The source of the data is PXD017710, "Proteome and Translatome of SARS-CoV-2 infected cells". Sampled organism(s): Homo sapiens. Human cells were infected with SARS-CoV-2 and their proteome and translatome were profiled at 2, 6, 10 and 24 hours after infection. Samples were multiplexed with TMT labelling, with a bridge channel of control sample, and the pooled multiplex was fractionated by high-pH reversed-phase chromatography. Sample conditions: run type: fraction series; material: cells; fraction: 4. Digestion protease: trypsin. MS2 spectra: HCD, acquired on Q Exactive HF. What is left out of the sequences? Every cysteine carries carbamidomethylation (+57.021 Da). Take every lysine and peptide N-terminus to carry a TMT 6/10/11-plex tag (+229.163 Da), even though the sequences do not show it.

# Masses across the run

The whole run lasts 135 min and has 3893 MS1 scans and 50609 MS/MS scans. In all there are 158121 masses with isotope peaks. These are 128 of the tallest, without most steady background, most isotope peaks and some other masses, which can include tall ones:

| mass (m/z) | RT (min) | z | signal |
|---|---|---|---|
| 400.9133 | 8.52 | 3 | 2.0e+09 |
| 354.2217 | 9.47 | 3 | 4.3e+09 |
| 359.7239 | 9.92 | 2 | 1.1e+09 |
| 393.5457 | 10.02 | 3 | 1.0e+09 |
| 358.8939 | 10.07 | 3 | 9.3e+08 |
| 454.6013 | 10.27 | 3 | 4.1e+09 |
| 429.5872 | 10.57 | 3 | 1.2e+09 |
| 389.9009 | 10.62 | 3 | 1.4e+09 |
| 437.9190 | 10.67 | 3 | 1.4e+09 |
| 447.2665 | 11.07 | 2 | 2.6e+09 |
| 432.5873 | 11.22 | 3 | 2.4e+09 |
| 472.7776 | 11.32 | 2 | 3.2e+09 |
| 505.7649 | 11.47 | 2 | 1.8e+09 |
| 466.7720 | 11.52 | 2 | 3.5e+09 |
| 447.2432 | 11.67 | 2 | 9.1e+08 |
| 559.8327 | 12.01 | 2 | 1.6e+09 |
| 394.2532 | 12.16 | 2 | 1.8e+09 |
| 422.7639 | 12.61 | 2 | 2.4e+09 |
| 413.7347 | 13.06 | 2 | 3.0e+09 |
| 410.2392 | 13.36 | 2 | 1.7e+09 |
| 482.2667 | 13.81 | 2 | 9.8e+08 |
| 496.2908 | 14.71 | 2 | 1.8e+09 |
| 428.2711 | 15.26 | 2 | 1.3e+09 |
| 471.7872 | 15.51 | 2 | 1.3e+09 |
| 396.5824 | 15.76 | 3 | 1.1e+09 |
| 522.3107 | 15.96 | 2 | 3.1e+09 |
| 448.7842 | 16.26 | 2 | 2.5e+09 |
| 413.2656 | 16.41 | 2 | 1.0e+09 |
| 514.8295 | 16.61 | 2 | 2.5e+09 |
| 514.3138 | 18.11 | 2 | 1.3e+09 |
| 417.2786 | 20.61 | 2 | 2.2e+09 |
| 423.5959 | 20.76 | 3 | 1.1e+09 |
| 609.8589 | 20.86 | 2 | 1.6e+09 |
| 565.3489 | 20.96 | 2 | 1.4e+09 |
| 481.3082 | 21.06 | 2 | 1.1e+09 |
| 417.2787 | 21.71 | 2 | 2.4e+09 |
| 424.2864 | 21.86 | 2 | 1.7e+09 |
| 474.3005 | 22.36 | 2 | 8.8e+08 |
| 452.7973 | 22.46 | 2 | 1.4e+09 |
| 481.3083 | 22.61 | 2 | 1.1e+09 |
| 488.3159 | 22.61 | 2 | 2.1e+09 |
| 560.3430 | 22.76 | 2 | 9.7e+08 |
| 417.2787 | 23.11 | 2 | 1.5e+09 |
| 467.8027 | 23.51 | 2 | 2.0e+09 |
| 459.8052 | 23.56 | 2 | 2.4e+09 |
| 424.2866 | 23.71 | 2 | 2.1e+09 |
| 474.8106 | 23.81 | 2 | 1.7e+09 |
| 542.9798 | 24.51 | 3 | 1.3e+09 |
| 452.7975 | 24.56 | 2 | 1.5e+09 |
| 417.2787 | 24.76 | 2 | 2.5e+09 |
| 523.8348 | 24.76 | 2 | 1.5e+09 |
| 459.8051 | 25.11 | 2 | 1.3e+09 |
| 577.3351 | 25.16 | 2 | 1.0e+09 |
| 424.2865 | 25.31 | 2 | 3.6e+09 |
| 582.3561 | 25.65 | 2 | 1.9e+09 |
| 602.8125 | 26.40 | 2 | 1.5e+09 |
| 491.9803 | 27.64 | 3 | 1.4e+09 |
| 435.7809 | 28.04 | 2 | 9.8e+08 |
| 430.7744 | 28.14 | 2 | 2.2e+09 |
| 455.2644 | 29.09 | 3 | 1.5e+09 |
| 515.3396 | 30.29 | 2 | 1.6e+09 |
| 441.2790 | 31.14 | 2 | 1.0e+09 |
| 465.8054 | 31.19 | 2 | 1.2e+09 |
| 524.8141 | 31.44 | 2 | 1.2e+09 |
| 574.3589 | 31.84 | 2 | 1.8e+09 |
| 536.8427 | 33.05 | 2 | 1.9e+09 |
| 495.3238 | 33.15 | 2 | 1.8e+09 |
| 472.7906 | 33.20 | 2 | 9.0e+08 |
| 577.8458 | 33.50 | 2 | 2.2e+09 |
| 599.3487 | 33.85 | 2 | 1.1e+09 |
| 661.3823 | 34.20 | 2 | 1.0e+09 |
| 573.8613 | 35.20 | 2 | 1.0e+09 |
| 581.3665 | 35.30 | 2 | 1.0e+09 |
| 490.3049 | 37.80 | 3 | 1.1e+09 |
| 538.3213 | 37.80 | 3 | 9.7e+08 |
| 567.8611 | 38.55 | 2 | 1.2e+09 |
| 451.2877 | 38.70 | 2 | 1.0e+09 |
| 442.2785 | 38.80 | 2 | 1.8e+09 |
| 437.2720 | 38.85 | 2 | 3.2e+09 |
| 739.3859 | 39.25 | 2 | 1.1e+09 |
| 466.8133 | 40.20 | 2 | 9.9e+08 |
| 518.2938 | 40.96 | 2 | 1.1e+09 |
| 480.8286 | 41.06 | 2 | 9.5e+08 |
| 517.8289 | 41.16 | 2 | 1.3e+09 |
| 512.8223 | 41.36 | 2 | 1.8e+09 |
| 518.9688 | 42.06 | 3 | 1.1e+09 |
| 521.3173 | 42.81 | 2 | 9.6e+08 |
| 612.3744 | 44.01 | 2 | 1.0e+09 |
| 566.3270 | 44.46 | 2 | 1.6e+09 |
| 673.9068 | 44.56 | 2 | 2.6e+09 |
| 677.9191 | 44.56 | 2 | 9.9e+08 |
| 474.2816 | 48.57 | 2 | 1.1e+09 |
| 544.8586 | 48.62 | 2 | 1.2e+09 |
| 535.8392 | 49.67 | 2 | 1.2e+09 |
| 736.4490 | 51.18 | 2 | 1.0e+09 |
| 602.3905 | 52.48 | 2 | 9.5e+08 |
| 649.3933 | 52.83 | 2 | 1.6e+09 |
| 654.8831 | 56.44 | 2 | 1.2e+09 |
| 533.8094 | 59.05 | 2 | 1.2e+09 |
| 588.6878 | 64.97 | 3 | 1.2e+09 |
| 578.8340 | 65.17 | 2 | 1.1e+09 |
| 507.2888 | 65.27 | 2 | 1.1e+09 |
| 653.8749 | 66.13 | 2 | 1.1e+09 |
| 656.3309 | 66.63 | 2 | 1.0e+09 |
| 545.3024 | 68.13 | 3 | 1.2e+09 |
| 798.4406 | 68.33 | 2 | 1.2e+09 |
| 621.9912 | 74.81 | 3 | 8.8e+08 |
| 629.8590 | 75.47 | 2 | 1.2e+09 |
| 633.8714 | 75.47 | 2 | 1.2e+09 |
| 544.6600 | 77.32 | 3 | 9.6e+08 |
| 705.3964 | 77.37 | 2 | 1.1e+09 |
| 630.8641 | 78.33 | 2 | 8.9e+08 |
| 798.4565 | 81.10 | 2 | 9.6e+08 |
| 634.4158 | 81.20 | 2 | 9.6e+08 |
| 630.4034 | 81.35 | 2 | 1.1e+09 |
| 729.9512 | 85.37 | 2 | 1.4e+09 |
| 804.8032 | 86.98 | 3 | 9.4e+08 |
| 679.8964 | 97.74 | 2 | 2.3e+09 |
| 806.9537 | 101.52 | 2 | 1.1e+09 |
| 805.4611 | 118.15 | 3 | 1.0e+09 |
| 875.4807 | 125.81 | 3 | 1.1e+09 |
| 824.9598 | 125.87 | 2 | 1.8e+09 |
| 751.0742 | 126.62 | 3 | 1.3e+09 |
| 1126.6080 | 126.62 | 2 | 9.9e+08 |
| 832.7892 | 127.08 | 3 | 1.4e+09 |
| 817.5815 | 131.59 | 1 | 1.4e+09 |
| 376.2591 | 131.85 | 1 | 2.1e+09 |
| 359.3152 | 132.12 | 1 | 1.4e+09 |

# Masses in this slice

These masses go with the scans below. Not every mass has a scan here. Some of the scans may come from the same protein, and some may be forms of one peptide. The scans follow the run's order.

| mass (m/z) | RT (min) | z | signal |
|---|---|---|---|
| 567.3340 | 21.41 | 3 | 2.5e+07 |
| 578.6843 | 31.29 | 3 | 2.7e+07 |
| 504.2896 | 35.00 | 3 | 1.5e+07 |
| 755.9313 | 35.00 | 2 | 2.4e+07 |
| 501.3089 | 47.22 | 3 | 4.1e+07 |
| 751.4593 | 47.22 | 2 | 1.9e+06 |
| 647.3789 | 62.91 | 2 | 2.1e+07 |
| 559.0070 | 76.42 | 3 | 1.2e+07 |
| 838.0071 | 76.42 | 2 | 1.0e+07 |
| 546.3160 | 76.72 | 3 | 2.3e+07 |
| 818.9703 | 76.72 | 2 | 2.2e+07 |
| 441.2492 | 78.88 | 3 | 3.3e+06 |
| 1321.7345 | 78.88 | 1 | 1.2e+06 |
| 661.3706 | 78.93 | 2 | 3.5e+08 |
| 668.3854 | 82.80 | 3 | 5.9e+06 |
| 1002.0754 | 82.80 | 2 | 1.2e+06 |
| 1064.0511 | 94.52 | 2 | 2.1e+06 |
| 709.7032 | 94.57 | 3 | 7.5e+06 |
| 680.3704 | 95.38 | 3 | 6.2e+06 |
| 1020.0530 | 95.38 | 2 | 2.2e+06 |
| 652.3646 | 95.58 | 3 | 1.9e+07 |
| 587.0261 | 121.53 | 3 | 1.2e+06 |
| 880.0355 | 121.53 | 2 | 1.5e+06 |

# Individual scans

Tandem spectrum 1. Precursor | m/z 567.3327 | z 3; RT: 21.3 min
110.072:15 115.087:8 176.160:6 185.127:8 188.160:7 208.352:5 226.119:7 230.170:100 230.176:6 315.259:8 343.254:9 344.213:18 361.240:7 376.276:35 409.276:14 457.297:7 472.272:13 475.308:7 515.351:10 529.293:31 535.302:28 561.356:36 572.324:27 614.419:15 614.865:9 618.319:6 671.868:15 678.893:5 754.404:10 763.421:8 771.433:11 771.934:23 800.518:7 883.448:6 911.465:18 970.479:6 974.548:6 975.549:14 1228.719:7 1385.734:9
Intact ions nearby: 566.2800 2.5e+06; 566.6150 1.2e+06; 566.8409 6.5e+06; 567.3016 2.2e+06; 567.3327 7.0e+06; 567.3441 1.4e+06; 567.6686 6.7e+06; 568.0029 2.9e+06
Putative peptide: NQGPQESVVRK (99%)
Assignments:
110.072 15 ?
115.087 8 ?
176.160 6 ?
185.127 8 ?
188.160 7 ?
208.352 5 ?
226.119 7 ?
230.170 100 whole tag
230.176 6 ?
315.259 8 ?
343.254 9 ?
344.213 18 b(1)
361.240 7 ?
376.276 35 y(1)
409.276 14 y(5)^2
457.297 7 ?
472.272 13 b(2)
475.308 7 ?
515.351 10 y(2)-NH3
529.293 31 b(3)
535.302 28 ?
561.356 36 ?
572.324 27 ?
614.419 15 y(3)-NH3
614.865 9 y(9)^2
618.319 6 ?
671.868 15 ?
678.893 5 y(10)^2
754.404 10 b(5)
763.421 8 ?
771.433 11 ?
771.934 23 ?
800.518 7 y(5)-NH3
883.448 6 b(6)
911.465 18 ?
970.479 6 b(7)
974.548 6 ?
975.549 14 ?
1228.719 7 y(9)
1385.734 9 ?

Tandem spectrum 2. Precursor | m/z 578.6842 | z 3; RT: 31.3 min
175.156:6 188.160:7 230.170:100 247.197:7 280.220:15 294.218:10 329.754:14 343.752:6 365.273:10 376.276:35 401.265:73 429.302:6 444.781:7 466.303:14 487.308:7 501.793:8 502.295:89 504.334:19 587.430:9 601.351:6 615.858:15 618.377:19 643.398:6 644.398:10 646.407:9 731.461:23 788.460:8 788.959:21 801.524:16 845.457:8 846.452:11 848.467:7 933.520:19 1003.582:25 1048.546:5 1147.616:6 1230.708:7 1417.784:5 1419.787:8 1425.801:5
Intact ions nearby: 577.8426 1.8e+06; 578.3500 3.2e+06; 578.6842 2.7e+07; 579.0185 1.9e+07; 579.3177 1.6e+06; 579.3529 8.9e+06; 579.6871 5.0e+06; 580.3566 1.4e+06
Putative peptide: KVDSDLNQK (99%)
Assignments:
175.156 6 ?
188.160 7 ?
230.170 100 whole tag
247.197 7 ?
280.220 15 ?
294.218 10 b(1)^2
329.754 14 ?
343.752 6 b(2)^2
365.273 10 ?
376.276 35 y(1)
401.265 73 b(3)^2
429.302 6 ?
444.781 7 b(4)^2
466.303 14 ?
487.308 7 y(2)-NH3
501.793 8 ?
502.295 89 b(5)^2
504.334 19 y(2)
587.430 9 b(1)
601.351 6 y(3)-NH3
615.858 15 b(7)^2
618.377 19 y(3)
643.398 6 ?
644.398 10 ?
646.407 9 ?
731.461 23 y(4)
788.460 8 ?
788.959 21 ?
801.524 16 b(3)
845.457 8 ?
846.452 11 ?
848.467 7 ?
933.520 19 y(6)
1003.582 25 b(5)
1048.546 5 y(7)
1147.616 6 y(8)
1230.708 7 b(7)
1417.784 5 ?
1419.787 8 ?
1425.801 5 ?

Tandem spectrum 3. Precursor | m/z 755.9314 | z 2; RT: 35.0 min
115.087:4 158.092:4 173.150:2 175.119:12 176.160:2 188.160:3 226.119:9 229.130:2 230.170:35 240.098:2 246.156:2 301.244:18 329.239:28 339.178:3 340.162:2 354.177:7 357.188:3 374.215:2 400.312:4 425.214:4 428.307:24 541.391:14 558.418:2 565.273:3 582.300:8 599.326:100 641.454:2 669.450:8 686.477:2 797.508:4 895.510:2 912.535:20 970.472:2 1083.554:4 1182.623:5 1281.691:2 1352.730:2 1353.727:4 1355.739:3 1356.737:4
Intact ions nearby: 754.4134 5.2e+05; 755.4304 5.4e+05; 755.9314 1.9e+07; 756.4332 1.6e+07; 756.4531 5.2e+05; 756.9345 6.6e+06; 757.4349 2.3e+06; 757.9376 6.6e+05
Putative peptide: VVLQQDPQQAR (99%)
Assignments:
115.087 4 ?
158.092 4 y(1)-NH3
173.150 2 ?
175.119 12 y(1)
176.160 2 ?
188.160 3 ?
226.119 9 int. PQ
229.130 2 y(2)-NH3
230.170 35 whole tag
240.098 2 ?
246.156 2 y(2)
301.244 18 a(1)
329.239 28 b(1)
339.178 3 ?
340.162 2 ?
354.177 7 int. PQQ
357.188 3 y(3)-NH3
374.215 2 y(3)
400.312 4 a(2)
425.214 4 int. PQQA
428.307 24 b(2)
541.391 14 b(3)
558.418 2 ?
565.273 3 ?
582.300 8 y(5)-NH3
599.326 100 y(5)
641.454 2 a(4)
669.450 8 b(4)
686.477 2 ?
797.508 4 b(5)
895.510 2 b(6)-NH3
912.535 20 b(6)
970.472 2 y(8)
1083.554 4 y(9)
1182.623 5 y(10)
1281.691 2 ?
1352.730 2 ?
1353.727 4 ?
1355.739 3 ?
1356.737 4 ?

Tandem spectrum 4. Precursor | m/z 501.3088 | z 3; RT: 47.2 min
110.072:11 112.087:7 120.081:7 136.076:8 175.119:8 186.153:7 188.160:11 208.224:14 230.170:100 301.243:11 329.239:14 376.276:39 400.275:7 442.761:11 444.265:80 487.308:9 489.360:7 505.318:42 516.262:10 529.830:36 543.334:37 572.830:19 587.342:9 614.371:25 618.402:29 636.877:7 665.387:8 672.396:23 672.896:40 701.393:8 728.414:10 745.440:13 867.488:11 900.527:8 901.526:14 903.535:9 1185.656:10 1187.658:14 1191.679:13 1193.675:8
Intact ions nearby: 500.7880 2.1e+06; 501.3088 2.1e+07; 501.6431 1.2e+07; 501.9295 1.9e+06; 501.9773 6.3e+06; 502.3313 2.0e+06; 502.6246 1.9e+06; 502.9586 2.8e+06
Putative peptide: VDVANRLEK (99%)
Assignments:
110.072 11 ?
112.087 7 imm R-NH3
120.081 7 ?
136.076 8 ?
175.119 8 ?
186.153 7 ?
188.160 11 ?
208.224 14 ?
230.170 100 whole tag
301.243 11 a(1)
329.239 14 b(1)
376.276 39 y(1)
400.275 7 ?
442.761 11 b(6)^2
444.265 80 b(2)
487.308 9 y(2)-H2O
489.360 7 ?
505.318 42 y(2)
516.262 10 ?
529.830 36 y(7)^2
543.334 37 b(3)
572.830 19 ?
587.342 9 y(8)^2
614.371 25 b(4)
618.402 29 y(3)
636.877 7 ?
665.387 8 ?
672.396 23 ?
672.896 40 ?
701.393 8 ?
728.414 10 b(5)
745.440 13 ?
867.488 11 b(6)-NH3
900.527 8 ?
901.526 14 ?
903.535 9 ?
1185.656 10 ?
1187.658 14 ?
1191.679 13 ?
1193.675 8 ?

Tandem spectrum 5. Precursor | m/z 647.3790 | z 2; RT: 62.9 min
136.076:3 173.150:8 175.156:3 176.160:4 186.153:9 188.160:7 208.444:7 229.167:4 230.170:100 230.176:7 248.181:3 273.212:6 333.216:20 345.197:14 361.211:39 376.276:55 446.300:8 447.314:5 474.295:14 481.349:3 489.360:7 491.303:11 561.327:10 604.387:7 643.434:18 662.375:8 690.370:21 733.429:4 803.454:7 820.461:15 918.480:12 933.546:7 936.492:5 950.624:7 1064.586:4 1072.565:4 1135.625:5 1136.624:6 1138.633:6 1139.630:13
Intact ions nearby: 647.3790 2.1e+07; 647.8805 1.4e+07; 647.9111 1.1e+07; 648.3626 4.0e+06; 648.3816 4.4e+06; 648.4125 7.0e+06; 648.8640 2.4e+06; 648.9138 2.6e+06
Putative peptide: MISEIDK (99%)
Assignments:
136.076 3 ?
173.150 8 ?
175.156 3 ?
176.160 4 ?
186.153 9 ?
188.160 7 ?
208.444 7 ?
229.167 4 ?
230.170 100 whole tag
230.176 7 ?
248.181 3 ?
273.212 6 ?
333.216 20 a(1)
345.197 14 ?
361.211 39 b(1)
376.276 55 y(1)
446.300 8 a(2)
447.314 5 ?
474.295 14 b(2)
481.349 3 ?
489.360 7 ?
491.303 11 y(2)
561.327 10 b(3)
604.387 7 y(3)
643.434 18 ?
662.375 8 a(4)
690.370 21 b(4)
733.429 4 y(4)
803.454 7 b(5)
820.461 15 y(5)
918.480 12 b(6)
933.546 7 y(6)
936.492 5 ?
950.624 7 ?
1064.586 4 ?
1072.565 4 ?
1135.625 5 ?
1136.624 6 ?
1138.633 6 ?
1139.630 13 ?

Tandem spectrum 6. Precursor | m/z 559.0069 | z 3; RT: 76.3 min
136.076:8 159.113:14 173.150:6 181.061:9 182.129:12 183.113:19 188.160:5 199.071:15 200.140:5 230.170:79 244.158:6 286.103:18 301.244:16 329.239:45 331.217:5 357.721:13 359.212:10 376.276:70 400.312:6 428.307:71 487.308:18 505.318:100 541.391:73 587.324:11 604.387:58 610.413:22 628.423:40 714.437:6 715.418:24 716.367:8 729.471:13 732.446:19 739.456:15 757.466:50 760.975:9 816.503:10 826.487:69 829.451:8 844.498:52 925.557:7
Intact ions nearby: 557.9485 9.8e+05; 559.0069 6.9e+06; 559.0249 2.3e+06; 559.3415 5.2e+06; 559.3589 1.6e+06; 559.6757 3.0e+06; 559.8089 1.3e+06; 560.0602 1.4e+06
Putative peptide: VVLSESVQVEK (99%)
Assignments:
136.076 8 ?
159.113 14 ?
173.150 6 ?
181.061 9 ?
182.129 12 ?
183.113 19 ?
188.160 5 ?
199.071 15 ?
200.140 5 ?
230.170 79 whole tag
244.158 6 y(2)-H2O^2
286.103 18 ?
301.244 16 a(1)
329.239 45 b(1)
331.217 5 ?
357.721 13 y(4)-H2O^2
359.212 10 ?
376.276 70 y(1)
400.312 6 a(2)
428.307 71 b(2)
487.308 18 y(2)-H2O
505.318 100 y(2)
541.391 73 b(3)
587.324 11 ?
604.387 58 y(3)
610.413 22 b(4)-H2O
628.423 40 b(4)
714.437 6 y(4)-H2O
715.418 24 y(4)-NH3
716.367 8 ?
729.471 13 a(5)
732.446 19 y(4)
739.456 15 b(5)-H2O
757.466 50 b(5)
760.975 9 ?
816.503 10 a(6)
826.487 69 b(6)-H2O
829.451 8 ?
844.498 52 b(6)
925.557 7 b(7)-H2O

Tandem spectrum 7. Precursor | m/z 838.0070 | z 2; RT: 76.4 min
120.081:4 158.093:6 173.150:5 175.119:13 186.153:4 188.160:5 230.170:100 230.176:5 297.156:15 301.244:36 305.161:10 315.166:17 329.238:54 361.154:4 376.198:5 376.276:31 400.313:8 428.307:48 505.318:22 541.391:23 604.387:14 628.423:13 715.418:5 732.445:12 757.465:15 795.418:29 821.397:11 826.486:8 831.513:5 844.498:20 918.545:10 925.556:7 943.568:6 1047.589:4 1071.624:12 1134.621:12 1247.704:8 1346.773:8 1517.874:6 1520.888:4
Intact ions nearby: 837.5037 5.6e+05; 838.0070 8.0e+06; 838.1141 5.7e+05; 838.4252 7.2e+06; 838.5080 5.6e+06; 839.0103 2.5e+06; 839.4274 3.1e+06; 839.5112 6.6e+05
Same neutral mass as scan 6, in a different charge state and at about the same time. The peaks in common include that scan's b(3), b(4), b(5), b(6), y(1), y(2), y(3) and y(4).
Putative peptide: VVLSESVQVEK (99%)
Assignments:
120.081 4 ?
158.093 6 ?
173.150 5 ?
175.119 13 ?
186.153 4 ?
188.160 5 ?
230.170 100 whole tag
230.176 5 ?
297.156 15 int. SVQ-H2O
301.244 36 a(1)
305.161 10 ?
315.166 17 int. SVQ
329.238 54 b(1)
361.154 4 ?
376.198 5 ?
376.276 31 y(1)
400.313 8 a(2)
428.307 48 b(2)
505.318 22 y(2)
541.391 23 b(3)
604.387 14 y(3)
628.423 13 b(4)
715.418 5 y(4)-NH3
732.445 12 y(4)
757.465 15 b(5)
795.418 29 ?
821.397 11 ?
826.486 8 b(6)-H2O
831.513 5 y(5)
844.498 20 b(6)
918.545 10 y(6)
925.556 7 b(7)-H2O
943.568 6 b(7)
1047.589 4 y(7)
1071.624 12 b(8)
1134.621 12 y(8)
1247.704 8 y(9)
1346.773 8 y(10)
1517.874 6 ?
1520.888 4 ?

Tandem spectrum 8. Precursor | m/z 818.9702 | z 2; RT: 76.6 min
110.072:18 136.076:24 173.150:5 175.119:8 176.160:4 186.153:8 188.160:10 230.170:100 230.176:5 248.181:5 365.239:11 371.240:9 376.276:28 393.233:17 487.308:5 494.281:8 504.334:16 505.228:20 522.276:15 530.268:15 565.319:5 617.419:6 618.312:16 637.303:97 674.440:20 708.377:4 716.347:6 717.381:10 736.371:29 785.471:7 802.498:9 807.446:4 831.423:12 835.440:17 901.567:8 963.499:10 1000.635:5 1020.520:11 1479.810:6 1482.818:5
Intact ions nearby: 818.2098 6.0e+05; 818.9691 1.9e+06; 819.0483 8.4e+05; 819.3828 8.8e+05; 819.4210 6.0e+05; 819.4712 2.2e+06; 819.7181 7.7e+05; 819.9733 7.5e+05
Putative peptide: YEDVVQGLQK (99%)
Assignments:
110.072 18 ?
136.076 24 imm Y
173.150 5 ?
175.119 8 ?
176.160 4 ?
186.153 8 ?
188.160 10 ?
230.170 100 whole tag
230.176 5 ?
248.181 5 ?
365.239 11 a(1)
371.240 9 ?
376.276 28 y(1)
393.233 17 b(1)
487.308 5 y(2)-NH3
494.281 8 a(2)
504.334 16 y(2)
505.228 20 ?
522.276 15 b(2)
530.268 15 ?
565.319 5 ?
617.419 6 y(3)
618.312 16 ?
637.303 97 b(3)
674.440 20 y(4)
708.377 4 a(4)
716.347 6 ?
717.381 10 ?
736.371 29 b(4)
785.471 7 y(5)-NH3
802.498 9 y(5)
807.446 4 a(5)
831.423 12 ?
835.440 17 b(5)
901.567 8 y(6)
963.499 10 b(6)
1000.635 5 y(7)
1020.520 11 b(7)
1479.810 6 ?
1482.818 5 ?

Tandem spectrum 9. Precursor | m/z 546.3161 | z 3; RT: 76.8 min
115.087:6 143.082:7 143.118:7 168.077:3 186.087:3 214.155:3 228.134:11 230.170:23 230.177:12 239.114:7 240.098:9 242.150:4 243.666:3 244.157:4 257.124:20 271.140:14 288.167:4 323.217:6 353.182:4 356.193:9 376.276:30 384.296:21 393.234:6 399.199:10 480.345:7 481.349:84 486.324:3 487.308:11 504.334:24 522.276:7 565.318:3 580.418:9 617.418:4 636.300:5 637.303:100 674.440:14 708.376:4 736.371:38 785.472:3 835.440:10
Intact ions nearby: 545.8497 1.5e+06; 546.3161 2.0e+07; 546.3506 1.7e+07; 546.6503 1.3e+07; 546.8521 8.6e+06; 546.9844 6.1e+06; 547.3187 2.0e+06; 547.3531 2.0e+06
Same neutral mass as scan 8, in a different charge state and at about the same time. Shared peaks include that scan's b(2), b(3), b(4), b(5), y(1), y(2), y(3) and y(4).
Putative peptide: YEDVVQGLQK (99%)
Assignments:
115.087 6 ?
143.082 7 ?
143.118 7 ?
168.077 3 ?
186.087 3 int. QG
214.155 3 int. LQ-CO
228.134 11 int. VQ
230.170 23 whole tag
230.177 12 ?
239.114 7 ?
240.098 9 ?
242.150 4 int. LQ
243.666 3 ?
244.157 4 y(2)-NH3^2
257.124 20 ?
271.140 14 ?
288.167 4 ?
323.217 6 ?
353.182 4 ?
356.193 9 ?
376.276 30 y(1)
384.296 21 ?
393.234 6 b(1)
399.199 10 ?
480.345 7 ?
481.349 84 ?
486.324 3 y(2)-H2O
487.308 11 y(2)-NH3
504.334 24 y(2)
522.276 7 b(2)
565.318 3 ?
580.418 9 ?
617.418 4 y(3)
636.300 5 ?
637.303 100 b(3)
674.440 14 y(4)
708.376 4 a(4)
736.371 38 b(4)
785.472 3 y(5)-NH3
835.440 10 b(5)

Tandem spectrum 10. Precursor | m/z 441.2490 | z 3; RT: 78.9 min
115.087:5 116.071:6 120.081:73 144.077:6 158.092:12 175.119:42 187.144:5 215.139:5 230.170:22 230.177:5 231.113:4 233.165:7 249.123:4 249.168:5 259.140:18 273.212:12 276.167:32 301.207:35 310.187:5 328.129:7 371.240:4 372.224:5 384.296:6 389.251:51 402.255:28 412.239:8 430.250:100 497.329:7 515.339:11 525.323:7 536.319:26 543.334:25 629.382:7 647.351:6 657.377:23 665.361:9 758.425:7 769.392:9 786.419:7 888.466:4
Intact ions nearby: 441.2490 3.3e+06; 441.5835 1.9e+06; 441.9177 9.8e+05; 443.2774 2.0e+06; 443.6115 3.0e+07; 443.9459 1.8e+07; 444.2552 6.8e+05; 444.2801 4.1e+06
Putative peptide: AELNEFLTR (99%)
Assignments:
115.087 5 ?
116.071 6 ?
120.081 73 imm F
144.077 6 ?
158.092 12 y(1)-NH3
175.119 42 y(1)
187.144 5 int. LT-CO
215.139 5 int. LT
230.170 22 whole tag
230.177 5 ?
231.113 4 ?
233.165 7 ?
249.123 4 ?
249.168 5 ?
259.140 18 y(2)-NH3
273.212 12 a(1)
276.167 32 y(2)
301.207 35 b(1)
310.187 5 ?
328.129 7 ?
371.240 4 y(3)-H2O
372.224 5 y(3)-NH3
384.296 6 ?
389.251 51 y(3)
402.255 28 a(2)
412.239 8 b(2)-H2O
430.250 100 b(2)
497.329 7 ?
515.339 11 a(3)
525.323 7 b(3)-H2O
536.319 26 y(4)
543.334 25 b(3)
629.382 7 a(4)
647.351 6 y(5)-H2O
657.377 23 b(4)
665.361 9 y(5)
758.425 7 a(5)
769.392 9 b(5)-NH3
786.419 7 b(5)
888.466 4 ?

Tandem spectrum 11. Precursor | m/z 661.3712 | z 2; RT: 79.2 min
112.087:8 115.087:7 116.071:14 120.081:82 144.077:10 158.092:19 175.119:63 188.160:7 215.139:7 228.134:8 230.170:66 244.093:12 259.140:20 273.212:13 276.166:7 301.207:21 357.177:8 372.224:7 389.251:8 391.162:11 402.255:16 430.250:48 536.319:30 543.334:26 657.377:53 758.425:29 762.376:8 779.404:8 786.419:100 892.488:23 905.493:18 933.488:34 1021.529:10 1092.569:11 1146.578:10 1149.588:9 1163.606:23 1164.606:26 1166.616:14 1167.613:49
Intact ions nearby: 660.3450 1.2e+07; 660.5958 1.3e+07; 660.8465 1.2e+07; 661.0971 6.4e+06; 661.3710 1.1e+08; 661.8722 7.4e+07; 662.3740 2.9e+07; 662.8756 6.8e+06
The same neutral mass as scan 10, at another charge and at about the same time. The peaks in common include that scan's b(2), b(3), b(4), b(5), y(1), y(2), y(3) and y(4).
Putative peptide: AELNEFLTR (99%)
Assignments:
112.087 8 imm R-NH3
115.087 7 ?
116.071 14 ?
120.081 82 imm F
144.077 10 ?
158.092 19 y(1)-NH3
175.119 63 y(1)
188.160 7 ?
215.139 7 int. LT
228.134 8 int. LN
230.170 66 whole tag
244.093 12 int. NE
259.140 20 y(2)-NH3
273.212 13 a(1)
276.166 7 y(2)
301.207 21 b(1)
357.177 8 int. ELN
372.224 7 y(3)-NH3
389.251 8 y(3)
391.162 11 int. NEF
402.255 16 a(2)
430.250 48 b(2)
536.319 30 y(4)
543.334 26 b(3)
657.377 53 b(4)
758.425 29 a(5)
762.376 8 y(6)-NH3
779.404 8 y(6)
786.419 100 b(5)
892.488 23 y(7)
905.493 18 a(6)
933.488 34 b(6)
1021.529 10 y(8)
1092.569 11 ?
1146.578 10 ?
1149.588 9 ?
1163.606 23 ?
1164.606 26 ?
1166.616 14 ?
1167.613 49 ?

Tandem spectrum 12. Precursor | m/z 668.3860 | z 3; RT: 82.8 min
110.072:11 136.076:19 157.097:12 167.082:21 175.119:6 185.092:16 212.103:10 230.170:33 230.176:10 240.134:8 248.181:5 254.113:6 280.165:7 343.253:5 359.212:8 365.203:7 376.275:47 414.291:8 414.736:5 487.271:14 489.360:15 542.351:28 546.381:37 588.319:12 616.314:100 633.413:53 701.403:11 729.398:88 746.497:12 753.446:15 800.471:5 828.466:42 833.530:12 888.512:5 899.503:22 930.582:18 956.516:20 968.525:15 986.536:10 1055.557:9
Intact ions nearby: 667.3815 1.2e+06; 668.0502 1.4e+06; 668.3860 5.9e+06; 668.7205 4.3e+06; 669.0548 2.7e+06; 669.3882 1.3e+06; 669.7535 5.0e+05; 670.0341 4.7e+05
Putative peptide: EQEIVASSPSLSGLK (99%)
Assignments:
110.072 11 ?
136.076 19 ?
157.097 12 int. SP-CO
167.082 21 int. SP-H2O
175.119 6 ?
185.092 16 int. SP
212.103 10 ?
230.170 33 whole tag
230.176 10 ?
240.134 8 ?
248.181 5 ?
254.113 6 ?
280.165 7 ?
343.253 5 ?
359.212 8 b(1)
365.203 7 ?
376.275 47 y(1)
414.291 8 ?
414.736 5 ?
487.271 14 b(2)
489.360 15 y(2)
542.351 28 ?
546.381 37 y(3)
588.319 12 a(3)
616.314 100 b(3)
633.413 53 y(4)
701.403 11 a(4)
729.398 88 b(4)
746.497 12 y(5)
753.446 15 ?
800.471 5 a(5)
828.466 42 b(5)
833.530 12 y(6)
888.512 5 ?
899.503 22 b(6)
930.582 18 y(7)
956.516 20 ?
968.525 15 b(7)-H2O
986.536 10 b(7)
1055.557 9 b(8)-H2O

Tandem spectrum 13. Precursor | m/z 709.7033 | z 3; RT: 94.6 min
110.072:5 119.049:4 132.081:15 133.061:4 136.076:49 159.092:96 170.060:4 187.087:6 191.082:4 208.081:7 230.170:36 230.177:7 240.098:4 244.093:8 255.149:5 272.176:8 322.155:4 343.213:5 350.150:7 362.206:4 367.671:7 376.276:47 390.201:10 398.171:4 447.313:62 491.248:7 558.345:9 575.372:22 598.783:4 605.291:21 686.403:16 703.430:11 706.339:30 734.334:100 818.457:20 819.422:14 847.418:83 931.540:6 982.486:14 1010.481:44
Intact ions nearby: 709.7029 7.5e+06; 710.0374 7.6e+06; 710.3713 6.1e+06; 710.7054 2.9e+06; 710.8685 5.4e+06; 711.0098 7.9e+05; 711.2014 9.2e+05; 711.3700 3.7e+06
Putative peptide: CTNELYWLDQQAK (99%)
Assignments:
110.072 5 ?
119.049 4 ?
132.081 15 ?
133.061 4 ?
136.076 49 imm Y
159.092 96 imm W
170.060 4 ?
187.087 6 ?
191.082 4 ?
208.081 7 ?
230.170 36 whole tag
230.177 7 ?
240.098 4 ?
244.093 8 int. NE
255.149 5 ?
272.176 8 ?
322.155 4 int. YW-CO
343.213 5 ?
350.150 7 int. YW
362.206 4 a(1)
367.671 7 ?
376.276 47 y(1)
390.201 10 b(1)
398.171 4 ?
447.313 62 y(2)
491.248 7 b(2)
558.345 9 y(3)-NH3
575.372 22 y(3)
598.783 4 ?
605.291 21 b(3)
686.403 16 y(4)-NH3
703.430 11 y(4)
706.339 30 a(4)
734.334 100 b(4)
818.457 20 y(5)
819.422 14 a(5)
847.418 83 b(5)
931.540 6 y(6)
982.486 14 a(6)
1010.481 44 b(6)

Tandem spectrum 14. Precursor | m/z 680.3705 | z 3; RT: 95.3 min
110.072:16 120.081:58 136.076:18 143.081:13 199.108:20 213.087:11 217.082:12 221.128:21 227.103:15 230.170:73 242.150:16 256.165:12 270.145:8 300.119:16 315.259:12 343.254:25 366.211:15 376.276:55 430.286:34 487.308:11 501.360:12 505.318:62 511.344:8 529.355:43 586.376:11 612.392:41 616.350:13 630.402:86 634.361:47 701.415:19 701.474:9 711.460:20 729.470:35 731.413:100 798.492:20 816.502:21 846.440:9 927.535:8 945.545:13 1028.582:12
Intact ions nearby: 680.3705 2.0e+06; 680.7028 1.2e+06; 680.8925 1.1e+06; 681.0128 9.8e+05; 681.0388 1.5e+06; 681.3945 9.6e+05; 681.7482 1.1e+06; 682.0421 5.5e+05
Putative peptide: ISVTVSETFDPEEK (99%)
Assignments:
110.072 16 ?
120.081 58 imm F
136.076 18 ?
143.081 13 ?
199.108 20 int. PE-CO
213.087 11 int. DP
217.082 12 int. SE
221.128 21 ?
227.103 15 int. PE
230.170 73 whole tag
242.150 16 ?
256.165 12 ?
270.145 8 ?
300.119 16 ?
315.259 12 a(1)
343.254 25 b(1)
366.211 15 y(4)^2
376.276 55 y(1)
430.286 34 b(2)
487.308 11 y(2)-H2O
501.360 12 a(3)
505.318 62 y(2)
511.344 8 b(3)-H2O
529.355 43 b(3)
586.376 11 ?
612.392 41 b(4)-H2O
616.350 13 y(3)-H2O
630.402 86 b(4)
634.361 47 y(3)
701.415 19 ?
701.474 9 a(5)
711.460 20 b(5)-H2O
729.470 35 b(5)
731.413 100 y(4)
798.492 20 b(6)-H2O
816.502 21 b(6)
846.440 9 y(5)
927.535 8 b(7)-H2O
945.545 13 b(7)
1028.582 12 b(8)-H2O

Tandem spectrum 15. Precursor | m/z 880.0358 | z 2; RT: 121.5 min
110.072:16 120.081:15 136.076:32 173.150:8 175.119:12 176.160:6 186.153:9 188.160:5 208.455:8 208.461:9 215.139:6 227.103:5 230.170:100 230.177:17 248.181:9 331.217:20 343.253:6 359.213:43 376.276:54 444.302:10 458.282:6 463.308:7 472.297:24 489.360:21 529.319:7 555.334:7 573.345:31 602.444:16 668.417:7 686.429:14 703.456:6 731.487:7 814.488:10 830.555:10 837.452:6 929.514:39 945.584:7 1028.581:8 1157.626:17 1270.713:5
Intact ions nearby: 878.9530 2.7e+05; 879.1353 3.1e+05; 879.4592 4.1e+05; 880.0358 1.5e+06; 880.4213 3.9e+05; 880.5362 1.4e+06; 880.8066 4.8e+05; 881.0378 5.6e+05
Putative peptide: ELTLQDVELLK (99%)
Assignments:
110.072 16 ?
120.081 15 ?
136.076 32 ?
173.150 8 ?
175.119 12 ?
176.160 6 ?
186.153 9 ?
188.160 5 ?
208.455 8 ?
208.461 9 ?
215.139 6 int. LT
227.103 5 ?
230.170 100 whole tag
230.177 17 ?
248.181 9 ?
331.217 20 a(1)
343.253 6 ?
359.213 43 b(1)
376.276 54 y(1)
444.302 10 a(2)
458.282 6 ?
463.308 7 ?
472.297 24 b(2)
489.360 21 y(2)
529.319 7 ?
555.334 7 b(3)-H2O
573.345 31 b(3)
602.444 16 y(3)
668.417 7 b(4)-H2O
686.429 14 b(4)
703.456 6 ?
731.487 7 y(4)
814.488 10 b(5)
830.555 10 y(5)
837.452 6 ?
929.514 39 b(6)
945.584 7 y(6)
1028.581 8 b(7)
1157.626 17 b(8)
1270.713 5 b(9)

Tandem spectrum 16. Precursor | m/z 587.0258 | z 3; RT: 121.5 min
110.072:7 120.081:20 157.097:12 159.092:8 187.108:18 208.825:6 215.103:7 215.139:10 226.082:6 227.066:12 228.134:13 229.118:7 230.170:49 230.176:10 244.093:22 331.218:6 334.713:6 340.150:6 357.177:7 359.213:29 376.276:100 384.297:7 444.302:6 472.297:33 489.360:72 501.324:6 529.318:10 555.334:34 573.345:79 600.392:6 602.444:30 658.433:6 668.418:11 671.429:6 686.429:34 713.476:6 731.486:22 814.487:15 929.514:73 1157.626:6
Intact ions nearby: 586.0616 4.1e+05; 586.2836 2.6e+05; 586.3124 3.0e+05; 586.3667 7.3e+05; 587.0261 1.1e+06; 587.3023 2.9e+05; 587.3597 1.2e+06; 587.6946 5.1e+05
The same neutral mass as scan 15, in a different charge state and at about the same time. The peaks in common include scan 15's b(4), b(5), b(6), b(8), y(1), y(2), y(3) and y(4).
Putative peptide: ELTLQDVELLK (99%)
Assignments:
110.072 7 ?
120.081 20 ?
157.097 12 ?
159.092 8 ?
187.108 18 int. DV-CO
208.825 6 ?
215.103 7 int. DV
215.139 10 int. LT
226.082 6 ?
227.066 12 ?
228.134 13 ?
229.118 7 int. VE
230.170 49 whole tag
230.176 10 ?
244.093 22 int. QD
331.218 6 a(1)
334.713 6 ?
340.150 6 ?
357.177 7 int. LQD
359.213 29 b(1)
376.276 100 y(1)
384.297 7 ?
444.302 6 a(2)
472.297 33 b(2)
489.360 72 y(2)
501.324 6 ?
529.318 10 ?
555.334 34 b(3)-H2O
573.345 79 b(3)
600.392 6 ?
602.444 30 y(3)
658.433 6 a(4)
668.418 11 b(4)-H2O
671.429 6 ?
686.429 34 b(4)
713.476 6 y(4)-H2O
731.486 22 y(4)
814.487 15 b(5)
929.514 73 b(6)
1157.626 6 b(8)

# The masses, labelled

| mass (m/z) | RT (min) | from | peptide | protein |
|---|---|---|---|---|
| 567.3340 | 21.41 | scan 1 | NQGPQESVVRK | PPL |
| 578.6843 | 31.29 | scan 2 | KVDSDLNQK | PPL |
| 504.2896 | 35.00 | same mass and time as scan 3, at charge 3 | VVLQQDPQQAR | PPL |
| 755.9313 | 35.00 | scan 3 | VVLQQDPQQAR | PPL |
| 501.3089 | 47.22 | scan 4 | VDVANRLEK | PPL |
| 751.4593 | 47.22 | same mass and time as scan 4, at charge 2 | VDVANRLEK | PPL |
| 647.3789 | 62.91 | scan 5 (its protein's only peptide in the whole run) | MISEIDK | CETN2 (rests on one peptide) |
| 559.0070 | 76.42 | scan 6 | VVLSESVQVEK | PPL |
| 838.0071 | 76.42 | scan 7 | VVLSESVQVEK | PPL |
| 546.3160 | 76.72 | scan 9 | YEDVVQGLQK | PPL |
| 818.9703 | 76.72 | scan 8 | YEDVVQGLQK | PPL |
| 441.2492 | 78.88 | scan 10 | AELNEFLTR | RPS3 |
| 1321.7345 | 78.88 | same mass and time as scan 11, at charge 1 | AELNEFLTR | RPS3 |
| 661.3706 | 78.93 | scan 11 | AELNEFLTR | RPS3 |
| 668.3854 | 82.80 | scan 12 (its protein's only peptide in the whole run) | EQEIVASSPSLSGLK | PRIM2 (rests on one peptide) |
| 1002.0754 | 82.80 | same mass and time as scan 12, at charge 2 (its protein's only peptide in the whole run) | EQEIVASSPSLSGLK | PRIM2 (rests on one peptide) |
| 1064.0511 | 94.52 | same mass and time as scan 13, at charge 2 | CTNELYWLDQQAK | PPL |
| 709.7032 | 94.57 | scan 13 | CTNELYWLDQQAK | PPL |
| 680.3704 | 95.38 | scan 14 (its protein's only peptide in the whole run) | ISVTVSETFDPEEK | MUC13 (rests on one peptide) |
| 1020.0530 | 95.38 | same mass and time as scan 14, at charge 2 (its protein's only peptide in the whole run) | ISVTVSETFDPEEK | MUC13 (rests on one peptide) |
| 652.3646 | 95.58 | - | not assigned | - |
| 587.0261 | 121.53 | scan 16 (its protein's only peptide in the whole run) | ELTLQDVELLK | TRIM32 (rests on one peptide) |
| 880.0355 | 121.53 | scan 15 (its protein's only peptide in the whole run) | ELTLQDVELLK | TRIM32 (rests on one peptide) |

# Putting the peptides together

- Scans 1, 2, 3, 4, 6, 7, 8, 9 and 13: 7 peptides of Periplakin (PPL, O60437). These scans cover residues 222-234, 338-346, 374-383, 611-619, 925-935, 1447-1457 and 1499-1509 of its 1756 residues.